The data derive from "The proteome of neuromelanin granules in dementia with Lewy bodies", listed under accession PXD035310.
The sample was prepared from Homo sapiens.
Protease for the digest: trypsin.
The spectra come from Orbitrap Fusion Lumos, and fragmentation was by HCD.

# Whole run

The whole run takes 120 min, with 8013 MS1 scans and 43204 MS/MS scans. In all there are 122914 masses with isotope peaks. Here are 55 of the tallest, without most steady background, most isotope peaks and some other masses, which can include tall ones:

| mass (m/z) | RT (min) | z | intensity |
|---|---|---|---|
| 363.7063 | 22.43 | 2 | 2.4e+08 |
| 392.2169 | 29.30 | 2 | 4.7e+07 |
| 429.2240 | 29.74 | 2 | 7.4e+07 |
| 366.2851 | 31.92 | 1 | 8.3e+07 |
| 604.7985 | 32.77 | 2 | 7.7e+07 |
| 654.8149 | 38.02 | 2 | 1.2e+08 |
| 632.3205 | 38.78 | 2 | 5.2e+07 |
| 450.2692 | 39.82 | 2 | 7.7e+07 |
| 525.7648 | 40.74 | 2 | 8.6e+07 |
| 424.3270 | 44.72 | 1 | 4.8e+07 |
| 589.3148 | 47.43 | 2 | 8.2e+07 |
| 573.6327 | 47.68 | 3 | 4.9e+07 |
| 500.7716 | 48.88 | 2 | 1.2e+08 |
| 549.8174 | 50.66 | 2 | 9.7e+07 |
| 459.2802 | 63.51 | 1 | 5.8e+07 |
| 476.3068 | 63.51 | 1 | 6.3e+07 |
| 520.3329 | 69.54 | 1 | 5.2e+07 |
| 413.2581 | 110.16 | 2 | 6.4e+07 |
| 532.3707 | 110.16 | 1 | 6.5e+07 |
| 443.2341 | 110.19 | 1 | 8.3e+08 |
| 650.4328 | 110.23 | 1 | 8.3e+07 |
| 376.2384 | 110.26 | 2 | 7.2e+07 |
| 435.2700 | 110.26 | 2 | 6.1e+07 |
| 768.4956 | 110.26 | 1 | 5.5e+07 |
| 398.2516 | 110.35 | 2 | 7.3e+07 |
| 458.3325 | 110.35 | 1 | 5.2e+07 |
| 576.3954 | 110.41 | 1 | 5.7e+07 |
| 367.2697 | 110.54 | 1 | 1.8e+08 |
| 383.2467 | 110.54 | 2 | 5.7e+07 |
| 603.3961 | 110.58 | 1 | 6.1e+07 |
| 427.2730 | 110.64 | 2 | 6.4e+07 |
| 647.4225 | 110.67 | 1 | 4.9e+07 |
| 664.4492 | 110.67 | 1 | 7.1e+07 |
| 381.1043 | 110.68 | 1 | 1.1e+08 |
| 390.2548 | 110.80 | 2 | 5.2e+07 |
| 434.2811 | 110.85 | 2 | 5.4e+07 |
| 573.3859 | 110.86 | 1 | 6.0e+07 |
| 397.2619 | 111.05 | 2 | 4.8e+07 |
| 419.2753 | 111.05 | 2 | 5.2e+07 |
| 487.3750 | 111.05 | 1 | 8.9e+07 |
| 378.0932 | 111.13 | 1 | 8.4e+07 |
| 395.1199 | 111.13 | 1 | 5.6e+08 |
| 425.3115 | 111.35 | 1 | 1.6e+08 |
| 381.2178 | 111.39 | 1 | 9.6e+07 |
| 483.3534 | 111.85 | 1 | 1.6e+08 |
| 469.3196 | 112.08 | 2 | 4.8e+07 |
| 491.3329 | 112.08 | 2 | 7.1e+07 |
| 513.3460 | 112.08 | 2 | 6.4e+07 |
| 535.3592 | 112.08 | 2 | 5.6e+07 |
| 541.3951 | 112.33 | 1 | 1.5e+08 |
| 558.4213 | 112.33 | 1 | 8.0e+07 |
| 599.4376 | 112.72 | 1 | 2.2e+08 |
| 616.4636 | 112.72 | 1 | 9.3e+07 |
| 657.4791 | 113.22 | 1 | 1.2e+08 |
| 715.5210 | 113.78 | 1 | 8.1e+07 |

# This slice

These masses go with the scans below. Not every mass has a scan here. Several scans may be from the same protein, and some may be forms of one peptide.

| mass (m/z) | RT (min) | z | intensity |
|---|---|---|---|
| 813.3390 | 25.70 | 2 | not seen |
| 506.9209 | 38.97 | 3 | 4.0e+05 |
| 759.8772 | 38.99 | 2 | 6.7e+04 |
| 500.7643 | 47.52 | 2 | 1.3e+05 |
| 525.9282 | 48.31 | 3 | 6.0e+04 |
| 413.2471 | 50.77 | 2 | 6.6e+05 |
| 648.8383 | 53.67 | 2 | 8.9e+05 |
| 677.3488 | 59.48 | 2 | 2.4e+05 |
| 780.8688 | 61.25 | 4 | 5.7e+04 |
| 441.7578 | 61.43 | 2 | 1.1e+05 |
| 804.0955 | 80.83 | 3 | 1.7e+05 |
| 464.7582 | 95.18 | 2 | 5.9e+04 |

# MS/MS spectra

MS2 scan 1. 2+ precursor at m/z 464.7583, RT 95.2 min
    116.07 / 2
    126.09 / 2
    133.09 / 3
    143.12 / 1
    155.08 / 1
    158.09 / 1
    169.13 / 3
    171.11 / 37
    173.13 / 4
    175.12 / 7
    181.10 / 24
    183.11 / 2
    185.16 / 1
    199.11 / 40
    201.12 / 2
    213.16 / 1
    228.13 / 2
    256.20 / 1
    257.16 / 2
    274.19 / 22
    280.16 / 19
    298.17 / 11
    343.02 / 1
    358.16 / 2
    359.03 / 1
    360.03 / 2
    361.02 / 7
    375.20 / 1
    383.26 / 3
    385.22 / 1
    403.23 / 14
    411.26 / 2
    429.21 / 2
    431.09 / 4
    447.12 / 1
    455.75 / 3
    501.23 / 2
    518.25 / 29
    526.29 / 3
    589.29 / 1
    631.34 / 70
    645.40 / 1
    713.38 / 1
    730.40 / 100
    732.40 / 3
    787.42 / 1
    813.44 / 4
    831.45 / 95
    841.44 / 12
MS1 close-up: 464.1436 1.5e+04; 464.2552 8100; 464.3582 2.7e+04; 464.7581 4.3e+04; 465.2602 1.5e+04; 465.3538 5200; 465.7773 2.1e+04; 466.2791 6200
Call: PTVIDEVR (0.99)
Source protein: Tubulin alpha-1A chain (TUBA1A, Q71U36) (or a close relative)
Matched peaks:
  158.09 y1-NH3
  171.11 a2
  173.13 internal TV-CO
  175.12 y1
  181.10 b2-H2O
  183.11 internal TV-H2O
  185.16 internal VI-CO
  199.11 b2
  201.12 internal TV
  213.16 internal VI
  257.16 y2-NH3
  274.19 y2
  280.16 b3-H2O
  298.17 b3
  358.16 internal IDE
  383.26 a4
  385.22 y3-H2O
  403.23 y3
  411.26 b4
  455.75 precursor-H2O(2+)
  501.23 y4-NH3
  518.25 y4
  526.29 b5
  631.34 y5
  713.38 y6-NH3
  730.40 y6
  813.44 y7-H2O
  831.45 y7

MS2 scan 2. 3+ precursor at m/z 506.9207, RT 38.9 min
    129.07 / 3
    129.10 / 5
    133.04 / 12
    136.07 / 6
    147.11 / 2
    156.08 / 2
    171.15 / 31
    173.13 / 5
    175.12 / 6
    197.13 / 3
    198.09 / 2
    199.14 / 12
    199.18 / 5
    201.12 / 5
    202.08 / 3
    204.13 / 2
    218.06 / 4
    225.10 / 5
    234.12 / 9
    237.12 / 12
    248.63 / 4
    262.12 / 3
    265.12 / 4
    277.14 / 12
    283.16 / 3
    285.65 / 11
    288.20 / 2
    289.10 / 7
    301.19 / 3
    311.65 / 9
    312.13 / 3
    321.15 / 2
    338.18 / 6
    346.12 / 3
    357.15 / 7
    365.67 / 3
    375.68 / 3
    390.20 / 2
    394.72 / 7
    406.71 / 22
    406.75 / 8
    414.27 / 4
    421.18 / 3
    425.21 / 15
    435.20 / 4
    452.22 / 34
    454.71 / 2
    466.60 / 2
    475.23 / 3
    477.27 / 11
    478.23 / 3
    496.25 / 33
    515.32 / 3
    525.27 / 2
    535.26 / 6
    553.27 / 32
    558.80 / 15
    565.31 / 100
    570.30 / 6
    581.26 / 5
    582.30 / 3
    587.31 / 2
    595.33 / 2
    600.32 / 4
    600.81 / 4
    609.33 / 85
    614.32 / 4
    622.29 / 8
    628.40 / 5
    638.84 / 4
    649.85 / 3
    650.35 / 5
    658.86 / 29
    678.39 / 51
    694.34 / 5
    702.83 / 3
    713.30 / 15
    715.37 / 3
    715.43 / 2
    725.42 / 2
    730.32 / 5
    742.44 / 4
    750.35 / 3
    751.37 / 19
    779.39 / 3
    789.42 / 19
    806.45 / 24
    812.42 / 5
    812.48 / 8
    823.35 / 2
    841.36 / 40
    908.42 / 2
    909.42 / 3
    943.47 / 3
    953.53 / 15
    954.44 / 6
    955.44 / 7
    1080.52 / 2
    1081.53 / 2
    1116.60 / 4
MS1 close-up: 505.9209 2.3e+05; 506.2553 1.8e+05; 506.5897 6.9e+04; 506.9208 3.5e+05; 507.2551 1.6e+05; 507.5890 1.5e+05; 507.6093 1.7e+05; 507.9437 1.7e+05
Call: HSSLAGC(cam)QIINYR (0.99)
Source protein: Clathrin heavy chain 1 (CLTC, Q00610)
Matched peaks:
  129.07 internal AG
  133.04 imm(C(cam))
  136.07 imm(Y)
  173.13 internal SL-CO
  175.12 y1
  201.12 internal SL
  218.06 internal GC(cam)
  225.10 b2
  248.63 b5(2+)
  277.14 b6(2+)
  283.16 y4(2+)
  289.10 internal C(cam)Q
  312.13 b3
  321.15 y2-NH3
  338.18 y2
  346.12 internal GC(cam)Q
  357.15 b7(2+)
  421.18 b8(2+)
  425.21 b4
  435.20 y3-NH3
  452.22 y3
  475.23 y7-NH3(2+)
  478.23 b5-H2O
  496.25 b5
  525.27 a6
  535.26 b6-H2O
  553.27 b6
  565.31 y4
  678.39 y5
  713.30 b7
  789.42 y6-NH3
  806.45 y6
  823.35 b8-H2O
  841.36 b8
  954.44 b9
  955.44 b9 isotope

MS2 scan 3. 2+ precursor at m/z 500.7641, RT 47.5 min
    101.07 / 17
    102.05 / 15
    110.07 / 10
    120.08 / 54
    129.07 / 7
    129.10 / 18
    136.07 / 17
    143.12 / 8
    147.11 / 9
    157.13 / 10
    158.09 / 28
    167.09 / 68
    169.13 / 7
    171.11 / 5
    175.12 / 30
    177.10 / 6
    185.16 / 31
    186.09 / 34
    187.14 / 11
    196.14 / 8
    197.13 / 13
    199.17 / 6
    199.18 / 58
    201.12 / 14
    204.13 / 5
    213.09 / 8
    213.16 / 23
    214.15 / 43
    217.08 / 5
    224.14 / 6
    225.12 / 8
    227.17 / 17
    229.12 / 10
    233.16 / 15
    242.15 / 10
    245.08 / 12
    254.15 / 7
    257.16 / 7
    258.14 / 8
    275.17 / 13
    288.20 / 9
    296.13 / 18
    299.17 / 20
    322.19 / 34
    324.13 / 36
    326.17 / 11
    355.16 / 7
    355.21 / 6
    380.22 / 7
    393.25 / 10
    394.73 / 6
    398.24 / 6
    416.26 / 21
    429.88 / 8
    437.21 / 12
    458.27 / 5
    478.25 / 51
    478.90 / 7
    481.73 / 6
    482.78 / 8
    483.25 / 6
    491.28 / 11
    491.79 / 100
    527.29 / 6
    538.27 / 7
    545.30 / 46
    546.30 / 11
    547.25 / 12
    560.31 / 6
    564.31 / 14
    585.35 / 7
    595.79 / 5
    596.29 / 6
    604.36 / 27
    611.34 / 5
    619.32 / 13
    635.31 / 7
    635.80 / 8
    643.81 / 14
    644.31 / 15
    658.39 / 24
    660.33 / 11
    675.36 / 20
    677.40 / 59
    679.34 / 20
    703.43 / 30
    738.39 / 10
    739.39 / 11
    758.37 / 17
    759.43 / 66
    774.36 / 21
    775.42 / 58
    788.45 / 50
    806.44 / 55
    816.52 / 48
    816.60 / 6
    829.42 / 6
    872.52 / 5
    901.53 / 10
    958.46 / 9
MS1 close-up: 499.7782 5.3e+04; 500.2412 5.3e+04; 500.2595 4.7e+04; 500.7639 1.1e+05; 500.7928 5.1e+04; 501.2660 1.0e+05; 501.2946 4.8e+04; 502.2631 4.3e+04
Call: H(cam)ELIEFR (0.55); (cam)-HELIEFR (0.35)
Positional isomers that this scan does not fully resolve.
Source protein: Clathrin heavy chain 1 (CLTC, Q00610)
Matched peaks for the leading candidate:
  102.05 imm(E)
  110.07 imm(H)
  120.08 imm(F)
  158.09 y1-NH3
  167.09 a1
  175.12 y1
  296.13 a2
  322.19 y2
  324.13 b2
  437.21 b3
  546.30 y4-H2O
  564.31 y4
  677.40 y5
  679.34 b5
  806.44 y6

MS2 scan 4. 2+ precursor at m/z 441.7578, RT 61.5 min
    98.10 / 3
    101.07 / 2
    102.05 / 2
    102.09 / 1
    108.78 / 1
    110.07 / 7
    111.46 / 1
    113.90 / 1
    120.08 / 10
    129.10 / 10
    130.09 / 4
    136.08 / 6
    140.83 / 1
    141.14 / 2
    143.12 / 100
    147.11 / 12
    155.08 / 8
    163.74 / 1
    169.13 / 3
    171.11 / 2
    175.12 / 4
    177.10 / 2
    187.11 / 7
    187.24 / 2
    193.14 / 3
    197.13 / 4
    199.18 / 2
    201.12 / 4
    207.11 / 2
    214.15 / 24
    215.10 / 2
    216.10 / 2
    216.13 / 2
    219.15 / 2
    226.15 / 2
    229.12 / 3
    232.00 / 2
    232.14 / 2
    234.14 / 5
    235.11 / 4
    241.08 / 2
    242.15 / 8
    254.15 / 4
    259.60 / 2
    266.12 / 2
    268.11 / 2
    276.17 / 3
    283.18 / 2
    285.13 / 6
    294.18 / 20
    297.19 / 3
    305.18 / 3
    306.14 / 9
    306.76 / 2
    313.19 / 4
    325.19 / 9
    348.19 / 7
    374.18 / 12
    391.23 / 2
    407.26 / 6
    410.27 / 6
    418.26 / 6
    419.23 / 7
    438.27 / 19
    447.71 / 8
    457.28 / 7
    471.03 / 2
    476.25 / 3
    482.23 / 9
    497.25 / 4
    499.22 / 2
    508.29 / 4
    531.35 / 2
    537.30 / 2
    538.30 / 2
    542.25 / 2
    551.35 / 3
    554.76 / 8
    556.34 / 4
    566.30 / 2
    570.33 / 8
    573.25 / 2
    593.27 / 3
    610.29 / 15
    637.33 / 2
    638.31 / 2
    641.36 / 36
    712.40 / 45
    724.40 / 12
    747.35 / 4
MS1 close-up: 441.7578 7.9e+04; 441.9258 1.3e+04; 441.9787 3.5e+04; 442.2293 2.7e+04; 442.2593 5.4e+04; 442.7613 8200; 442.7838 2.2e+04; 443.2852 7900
Call: (cam)-IAAYLFK (0.85); anything else (0.15)
Source protein: Clathrin heavy chain 1 (CLTC, Q00610)
Matched peaks:
  120.08 imm(F)
  129.10 y1-H2O
  130.09 y1-NH3
  136.08 imm(Y)
  143.12 a1
  147.11 y1
  171.11 b1
  207.11 internal AY-CO
  214.15 a2
  235.11 internal AY
  242.15 b2
  276.17 y2-H2O
  294.18 y2
  306.14 internal AAY
  313.19 b3
  348.19 y6-NH3(2+)
  407.26 y3
  419.23 internal AAYL
  476.25 b4
  570.33 y4
  641.36 y5
  712.40 y6

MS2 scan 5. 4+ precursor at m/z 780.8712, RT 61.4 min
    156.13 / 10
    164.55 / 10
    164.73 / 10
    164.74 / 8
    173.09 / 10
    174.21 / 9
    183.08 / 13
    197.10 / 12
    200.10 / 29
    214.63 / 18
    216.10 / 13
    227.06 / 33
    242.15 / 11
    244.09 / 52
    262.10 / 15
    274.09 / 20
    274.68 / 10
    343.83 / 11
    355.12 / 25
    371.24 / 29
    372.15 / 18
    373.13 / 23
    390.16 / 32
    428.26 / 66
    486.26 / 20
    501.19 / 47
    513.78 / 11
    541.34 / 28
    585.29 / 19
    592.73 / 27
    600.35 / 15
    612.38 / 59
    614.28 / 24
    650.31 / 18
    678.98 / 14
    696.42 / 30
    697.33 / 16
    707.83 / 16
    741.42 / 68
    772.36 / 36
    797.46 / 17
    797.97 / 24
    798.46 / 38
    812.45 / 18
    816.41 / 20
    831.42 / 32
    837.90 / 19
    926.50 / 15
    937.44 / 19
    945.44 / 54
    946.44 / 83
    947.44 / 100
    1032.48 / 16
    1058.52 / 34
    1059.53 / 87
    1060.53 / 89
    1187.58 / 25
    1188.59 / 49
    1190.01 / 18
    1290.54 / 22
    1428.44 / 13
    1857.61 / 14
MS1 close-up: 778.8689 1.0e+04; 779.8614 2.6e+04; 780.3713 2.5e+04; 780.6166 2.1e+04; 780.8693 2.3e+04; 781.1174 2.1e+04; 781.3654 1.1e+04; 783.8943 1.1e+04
Call: AQLEALTEHC(cam)HQLVDQC(cam)C(cam)NAEALPVGR isolated at M+1 (0.90)
Source protein: Sulfotransferase 4A1 (SULT4A1, Q9BR01)
Matched peaks:
  183.08 b2-NH3
  200.10 b2
  214.63 y4(2+)
  428.26 y4
  541.34 y5
  612.38 y6
  741.42 y7
  812.45 y8
  926.50 y9
  937.44 b16(2+)
  1190.01 b20(2+)

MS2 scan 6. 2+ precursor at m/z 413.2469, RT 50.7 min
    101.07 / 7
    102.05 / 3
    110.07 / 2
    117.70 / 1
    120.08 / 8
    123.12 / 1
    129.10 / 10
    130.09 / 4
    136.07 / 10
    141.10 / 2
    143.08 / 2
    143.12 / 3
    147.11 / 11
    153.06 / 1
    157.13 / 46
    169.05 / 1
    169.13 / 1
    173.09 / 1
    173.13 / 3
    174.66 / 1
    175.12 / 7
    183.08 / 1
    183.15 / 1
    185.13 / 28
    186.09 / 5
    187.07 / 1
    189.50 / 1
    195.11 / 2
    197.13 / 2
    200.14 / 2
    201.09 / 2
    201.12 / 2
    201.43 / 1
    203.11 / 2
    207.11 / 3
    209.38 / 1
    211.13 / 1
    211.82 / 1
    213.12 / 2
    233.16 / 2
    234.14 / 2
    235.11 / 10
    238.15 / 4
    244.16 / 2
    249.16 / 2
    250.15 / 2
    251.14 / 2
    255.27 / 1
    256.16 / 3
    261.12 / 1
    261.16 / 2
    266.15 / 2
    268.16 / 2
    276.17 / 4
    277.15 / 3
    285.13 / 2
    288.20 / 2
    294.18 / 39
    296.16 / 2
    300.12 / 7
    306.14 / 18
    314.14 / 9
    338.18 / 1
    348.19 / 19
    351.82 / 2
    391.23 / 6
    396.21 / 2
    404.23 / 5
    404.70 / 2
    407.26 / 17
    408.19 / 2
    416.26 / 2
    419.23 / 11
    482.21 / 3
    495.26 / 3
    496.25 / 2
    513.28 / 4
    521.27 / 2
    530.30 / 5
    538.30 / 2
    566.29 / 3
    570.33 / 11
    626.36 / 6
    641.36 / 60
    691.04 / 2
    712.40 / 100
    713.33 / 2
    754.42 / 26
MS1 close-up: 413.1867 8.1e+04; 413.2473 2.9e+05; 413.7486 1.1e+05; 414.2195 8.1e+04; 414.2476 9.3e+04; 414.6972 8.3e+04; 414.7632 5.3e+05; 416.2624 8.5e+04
Against scan 4, this peptide measures about 57.02 Da lighter. Shared peaks include scan 4's y1, y2, y3, y4, y5 and y6. Shifted by that mass: scan 4's b2 to 185.13, b3 to 256.16, b4 to 419.23.
Call: IAAYLFK (0.99)
Source protein: Clathrin heavy chain 1 (CLTC, Q00610)
Matched peaks:
  120.08 imm(F)
  129.10 y1-H2O
  130.09 y1-NH3
  136.07 imm(Y)
  143.08 internal AA
  147.11 y1
  157.13 a2
  185.13 b2
  207.11 internal AY-CO
  233.16 internal LF-CO
  235.11 internal AY
  238.15 b3-H2O
  256.16 b3
  261.16 internal LF
  276.17 y2-H2O
  277.15 y2-NH3
  294.18 y2
  306.14 internal AAY
  348.19 y6-NH3(2+)
  391.23 a4
  407.26 y3
  419.23 b4
  495.26 internal AYLF
  570.33 y4
  641.36 y5
  712.40 y6

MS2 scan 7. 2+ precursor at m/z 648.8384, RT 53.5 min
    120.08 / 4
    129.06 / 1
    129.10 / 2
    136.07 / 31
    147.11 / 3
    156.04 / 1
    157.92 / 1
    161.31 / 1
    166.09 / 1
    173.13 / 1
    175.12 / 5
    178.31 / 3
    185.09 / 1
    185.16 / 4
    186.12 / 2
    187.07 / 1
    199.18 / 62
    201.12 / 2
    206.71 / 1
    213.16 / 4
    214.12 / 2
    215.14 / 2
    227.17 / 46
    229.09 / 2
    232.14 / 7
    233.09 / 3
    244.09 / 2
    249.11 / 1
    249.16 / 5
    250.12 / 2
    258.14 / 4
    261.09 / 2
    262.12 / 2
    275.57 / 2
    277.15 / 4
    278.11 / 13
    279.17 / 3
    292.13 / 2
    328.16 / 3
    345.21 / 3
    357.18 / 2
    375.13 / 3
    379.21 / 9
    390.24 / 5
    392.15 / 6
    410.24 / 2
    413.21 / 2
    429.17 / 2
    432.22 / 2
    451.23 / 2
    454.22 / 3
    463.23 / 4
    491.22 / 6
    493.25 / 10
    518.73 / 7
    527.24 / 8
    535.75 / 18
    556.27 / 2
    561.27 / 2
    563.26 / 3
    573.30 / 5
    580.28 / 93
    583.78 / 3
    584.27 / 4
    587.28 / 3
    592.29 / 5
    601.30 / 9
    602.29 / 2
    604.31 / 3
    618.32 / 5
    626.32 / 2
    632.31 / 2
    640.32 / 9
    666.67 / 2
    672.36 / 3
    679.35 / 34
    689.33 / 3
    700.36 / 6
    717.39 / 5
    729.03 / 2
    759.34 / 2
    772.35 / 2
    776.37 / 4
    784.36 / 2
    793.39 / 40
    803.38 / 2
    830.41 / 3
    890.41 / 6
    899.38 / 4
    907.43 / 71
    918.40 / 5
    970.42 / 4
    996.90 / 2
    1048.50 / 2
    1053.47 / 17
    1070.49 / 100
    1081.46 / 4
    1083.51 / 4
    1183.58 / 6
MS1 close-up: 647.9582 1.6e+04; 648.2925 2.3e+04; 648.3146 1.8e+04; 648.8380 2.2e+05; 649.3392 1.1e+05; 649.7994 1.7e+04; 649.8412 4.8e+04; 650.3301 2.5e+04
Call: LLYNNVSNFGR (0.99)
Source protein: Clathrin heavy chain 1 (CLTC, Q00610)
Matched peaks:
  120.08 imm(F)
  136.07 imm(Y)
  175.12 y1
  186.12 internal NV-CO
  199.18 a2
  214.12 internal NV
  227.17 b2
  229.09 internal NN
  232.14 y2
  249.16 internal LY-CO
  250.12 internal YN-CO
  262.12 internal NF
  277.15 internal LY
  278.11 internal YN
  328.16 internal NNV
  379.21 y3
  390.24 b3
  392.15 internal YNN
  454.22 y8(2+)
  491.22 internal YNNV
  493.25 y4
  527.24 y9-NH3(2+)
  535.75 y9(2+)
  563.26 y5-NH3
  580.28 y5
  583.78 y10-NH3(2+)
  592.29 y10(2+)
  601.30 b5-NH3
  618.32 b5
  640.32 precursor-NH3(2+)
  679.35 y6
  700.36 b6-NH3
  717.39 b6
  776.37 y7-NH3
  793.39 y7
  890.41 y8-NH3
  907.43 y8
  1048.50 b9-NH3
  1053.47 y9-NH3
  1070.49 y9
  1183.58 y10

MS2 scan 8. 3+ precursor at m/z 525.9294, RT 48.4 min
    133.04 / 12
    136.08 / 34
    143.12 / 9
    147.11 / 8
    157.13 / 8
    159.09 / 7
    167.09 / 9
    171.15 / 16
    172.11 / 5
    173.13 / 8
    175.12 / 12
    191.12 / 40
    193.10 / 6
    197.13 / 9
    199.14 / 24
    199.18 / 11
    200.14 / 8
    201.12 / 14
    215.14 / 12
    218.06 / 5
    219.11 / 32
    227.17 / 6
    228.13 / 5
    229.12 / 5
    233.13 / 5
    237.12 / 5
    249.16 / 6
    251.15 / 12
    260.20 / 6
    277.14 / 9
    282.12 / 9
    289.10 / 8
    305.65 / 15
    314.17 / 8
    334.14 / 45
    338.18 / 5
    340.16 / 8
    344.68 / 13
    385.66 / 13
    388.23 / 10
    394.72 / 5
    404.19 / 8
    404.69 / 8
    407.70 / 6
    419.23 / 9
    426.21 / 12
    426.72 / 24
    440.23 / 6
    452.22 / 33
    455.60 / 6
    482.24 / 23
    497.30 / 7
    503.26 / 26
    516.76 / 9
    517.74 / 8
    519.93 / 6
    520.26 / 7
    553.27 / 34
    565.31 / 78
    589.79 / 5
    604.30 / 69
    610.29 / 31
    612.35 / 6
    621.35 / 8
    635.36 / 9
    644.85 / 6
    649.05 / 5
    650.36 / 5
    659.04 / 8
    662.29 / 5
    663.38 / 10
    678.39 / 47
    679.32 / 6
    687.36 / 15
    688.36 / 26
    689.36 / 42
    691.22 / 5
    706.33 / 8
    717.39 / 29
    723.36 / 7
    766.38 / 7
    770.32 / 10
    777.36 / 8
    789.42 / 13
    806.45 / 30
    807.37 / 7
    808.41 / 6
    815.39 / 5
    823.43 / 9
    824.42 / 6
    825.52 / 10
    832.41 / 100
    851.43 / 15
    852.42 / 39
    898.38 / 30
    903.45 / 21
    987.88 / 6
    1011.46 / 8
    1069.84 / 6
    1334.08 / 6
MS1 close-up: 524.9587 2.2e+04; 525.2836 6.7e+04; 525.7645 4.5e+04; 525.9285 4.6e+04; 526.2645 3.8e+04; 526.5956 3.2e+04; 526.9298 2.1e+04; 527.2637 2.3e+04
Relative to scan 2, the neutral mass is about 57.03 Da heavier. The peaks in common include that scan's y1, y2, y3, y4, y5 and y6. Shifted by that mass, divided by the ion's charge: scan 2's b2 to 282.12, b4 to 482.24, b5 to 553.27, b5(2+) to 277.14, b6 to 610.29.
Call: H(cam)SSLAGC(cam)QIINYR (0.65); (cam)-HSSLAGC(cam)QIINYR (0.10); anything else (0.25)
Positional isomers that this scan does not fully resolve.
Source protein: Clathrin heavy chain 1 (CLTC, Q00610), if the peptide is right
Matched peaks for the leading candidate:
  133.04 imm(C(cam))
  136.08 imm(Y)
  167.09 a1
  175.12 y1
  277.14 b5(2+)
  282.12 b2
  289.10 internal AGC(cam)
  305.65 b6(2+)
  338.18 y2
  385.66 b7(2+)
  452.22 y3
  482.24 b4
  519.93 precursor-H2O(3+)
  520.26 precursor-NH3(3+)
  553.27 b5
  565.31 y4
  610.29 b6
  678.39 y5
  770.32 b7
  789.42 y6-NH3
  806.45 y6
  898.38 b8
  1011.46 b9

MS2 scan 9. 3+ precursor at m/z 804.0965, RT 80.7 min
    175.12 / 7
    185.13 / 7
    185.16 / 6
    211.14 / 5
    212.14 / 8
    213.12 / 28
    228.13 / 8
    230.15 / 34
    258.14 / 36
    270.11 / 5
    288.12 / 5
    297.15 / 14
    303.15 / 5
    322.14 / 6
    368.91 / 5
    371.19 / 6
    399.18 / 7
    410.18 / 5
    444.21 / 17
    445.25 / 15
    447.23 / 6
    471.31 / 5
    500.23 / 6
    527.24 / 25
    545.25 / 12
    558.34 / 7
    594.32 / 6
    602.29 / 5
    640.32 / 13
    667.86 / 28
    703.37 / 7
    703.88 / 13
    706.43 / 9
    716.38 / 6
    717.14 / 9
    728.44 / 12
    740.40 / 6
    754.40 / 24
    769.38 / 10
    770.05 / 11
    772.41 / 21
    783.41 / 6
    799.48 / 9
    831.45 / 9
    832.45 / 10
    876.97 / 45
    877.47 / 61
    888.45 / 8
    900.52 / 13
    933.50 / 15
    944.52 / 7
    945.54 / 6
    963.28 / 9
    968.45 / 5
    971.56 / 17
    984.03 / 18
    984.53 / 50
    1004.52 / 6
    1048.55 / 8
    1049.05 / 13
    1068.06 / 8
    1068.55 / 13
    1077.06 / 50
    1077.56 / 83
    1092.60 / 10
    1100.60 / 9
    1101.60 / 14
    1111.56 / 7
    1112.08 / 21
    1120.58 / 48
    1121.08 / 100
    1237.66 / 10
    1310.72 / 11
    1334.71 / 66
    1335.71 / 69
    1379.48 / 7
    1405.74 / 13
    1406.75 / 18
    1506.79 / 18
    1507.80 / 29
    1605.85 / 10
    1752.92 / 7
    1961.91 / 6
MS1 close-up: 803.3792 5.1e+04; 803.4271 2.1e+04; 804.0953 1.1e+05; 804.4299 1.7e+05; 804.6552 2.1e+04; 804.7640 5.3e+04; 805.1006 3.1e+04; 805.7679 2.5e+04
Call: none found

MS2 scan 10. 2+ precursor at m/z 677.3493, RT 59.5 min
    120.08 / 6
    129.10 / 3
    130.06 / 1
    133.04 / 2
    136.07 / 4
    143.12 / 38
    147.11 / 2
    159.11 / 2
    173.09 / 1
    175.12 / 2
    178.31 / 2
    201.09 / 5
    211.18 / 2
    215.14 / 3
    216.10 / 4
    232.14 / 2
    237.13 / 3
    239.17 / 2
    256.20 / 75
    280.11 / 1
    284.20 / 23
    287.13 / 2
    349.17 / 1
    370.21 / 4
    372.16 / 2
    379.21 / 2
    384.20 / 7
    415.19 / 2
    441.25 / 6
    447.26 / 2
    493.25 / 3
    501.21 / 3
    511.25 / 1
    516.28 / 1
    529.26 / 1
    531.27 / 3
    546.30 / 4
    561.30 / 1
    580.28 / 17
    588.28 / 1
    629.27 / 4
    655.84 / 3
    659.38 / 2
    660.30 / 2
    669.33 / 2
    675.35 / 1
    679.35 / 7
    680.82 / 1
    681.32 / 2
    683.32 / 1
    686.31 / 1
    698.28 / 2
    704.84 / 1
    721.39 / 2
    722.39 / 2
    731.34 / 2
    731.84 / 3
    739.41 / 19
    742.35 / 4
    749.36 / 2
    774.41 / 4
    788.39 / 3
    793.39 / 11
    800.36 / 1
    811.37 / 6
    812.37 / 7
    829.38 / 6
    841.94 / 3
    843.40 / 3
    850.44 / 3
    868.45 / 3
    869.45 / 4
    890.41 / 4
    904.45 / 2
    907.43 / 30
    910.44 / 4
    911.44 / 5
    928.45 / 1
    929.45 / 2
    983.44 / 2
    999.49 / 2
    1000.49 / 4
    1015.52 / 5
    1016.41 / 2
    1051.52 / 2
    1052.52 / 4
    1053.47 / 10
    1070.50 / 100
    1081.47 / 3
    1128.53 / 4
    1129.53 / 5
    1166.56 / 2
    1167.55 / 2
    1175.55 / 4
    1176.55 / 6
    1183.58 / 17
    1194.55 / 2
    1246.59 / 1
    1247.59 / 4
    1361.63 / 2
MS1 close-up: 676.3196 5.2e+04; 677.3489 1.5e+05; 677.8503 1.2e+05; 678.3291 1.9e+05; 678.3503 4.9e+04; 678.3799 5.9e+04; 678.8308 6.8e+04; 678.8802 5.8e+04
Against scan 7, this peptide measures about 57.02 Da heavier. The peaks in common include scan 7's y3, y4, y5, y6, y7, y8, y9 and y10. Moved by the same mass: scan 7's b2 to 284.20, b3 to 447.26, b5 to 675.35, b6 to 774.41.
Call: (cam)-LLYNNVSNFGR (0.85); anything else (0.15)
Source protein: Clathrin heavy chain 1 (CLTC, Q00610)
Matched peaks:
  120.08 imm(F)
  136.07 imm(Y)
  143.12 a1
  175.12 y1
  232.14 y2
  256.20 a2
  284.20 b2
  379.21 y3
  415.19 internal NNVS
  447.26 b3
  493.25 y4
  561.30 b4
  580.28 y5
  675.35 b5
  679.35 y6
  774.41 b6
  793.39 y7
  890.41 y8-NH3
  907.43 y8
  1053.47 y9-NH3
  1070.50 y9
  1166.56 y10-NH3
  1183.58 y10

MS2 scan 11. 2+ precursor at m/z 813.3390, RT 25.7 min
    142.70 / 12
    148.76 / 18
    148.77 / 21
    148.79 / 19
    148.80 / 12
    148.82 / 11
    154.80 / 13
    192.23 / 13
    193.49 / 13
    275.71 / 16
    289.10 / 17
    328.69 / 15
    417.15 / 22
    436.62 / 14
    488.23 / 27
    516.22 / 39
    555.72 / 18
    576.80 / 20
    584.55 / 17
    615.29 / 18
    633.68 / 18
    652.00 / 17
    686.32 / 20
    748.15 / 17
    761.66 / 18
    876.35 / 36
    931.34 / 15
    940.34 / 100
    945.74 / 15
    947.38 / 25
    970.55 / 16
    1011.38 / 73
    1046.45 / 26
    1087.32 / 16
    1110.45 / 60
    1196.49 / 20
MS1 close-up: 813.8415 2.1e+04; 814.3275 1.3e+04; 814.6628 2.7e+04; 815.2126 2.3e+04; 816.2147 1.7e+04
Call: AGC(cam)QVVAPSDM(ox)M(ox)DGR (0.90)
Source protein: Delta-aminolevulinic acid dehydratase (ALAD, P13716)
Matched peaks:
  289.10 b3
  417.15 b4
  488.23 a5
  516.22 b5
  615.29 b6
  686.32 b7
  876.35 y8-CH4SO
  940.34 y8
  947.38 y9-CH4SO
  1011.38 y9
  1046.45 y10-CH4SO
  1110.45 y10

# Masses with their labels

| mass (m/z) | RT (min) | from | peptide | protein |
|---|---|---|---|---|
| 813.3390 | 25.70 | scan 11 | AGC(cam)QVVAPSDM(ox)M(ox)DGR | ALAD |
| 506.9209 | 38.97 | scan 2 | HSSLAGC(cam)QIINYR | CLTC |
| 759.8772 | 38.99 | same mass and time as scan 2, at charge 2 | HSSLAGC(cam)QIINYR | CLTC |
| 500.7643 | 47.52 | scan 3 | H(cam)ELIEFR (site uncertain) | CLTC |
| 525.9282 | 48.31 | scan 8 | H(cam)SSLAGC(cam)QIINYR (uncertain) | CLTC, if the peptide is right |
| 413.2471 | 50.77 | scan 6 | IAAYLFK | CLTC |
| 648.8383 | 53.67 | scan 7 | LLYNNVSNFGR | CLTC |
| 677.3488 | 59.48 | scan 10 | (cam)-LLYNNVSNFGR | CLTC |
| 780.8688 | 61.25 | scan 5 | AQLEALTEHC(cam)HQLVDQC(cam)C(cam)NAEALPVGR isolated at M+1 | SULT4A1 |
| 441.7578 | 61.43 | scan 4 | (cam)-IAAYLFK | CLTC |
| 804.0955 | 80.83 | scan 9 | no label | - |
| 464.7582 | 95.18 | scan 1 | PTVIDEVR | TUBA1A (or a close relative) |

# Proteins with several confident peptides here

- Scans 2, 3, 4, 6, 7 and 10: 4 peptides of Clathrin heavy chain 1 (CLTC, Q00610). These scans cover residues 145-157, 1216-1226, 1502-1508 and 1510-1516 of its 1675 residues. Scan 8 may belong here too.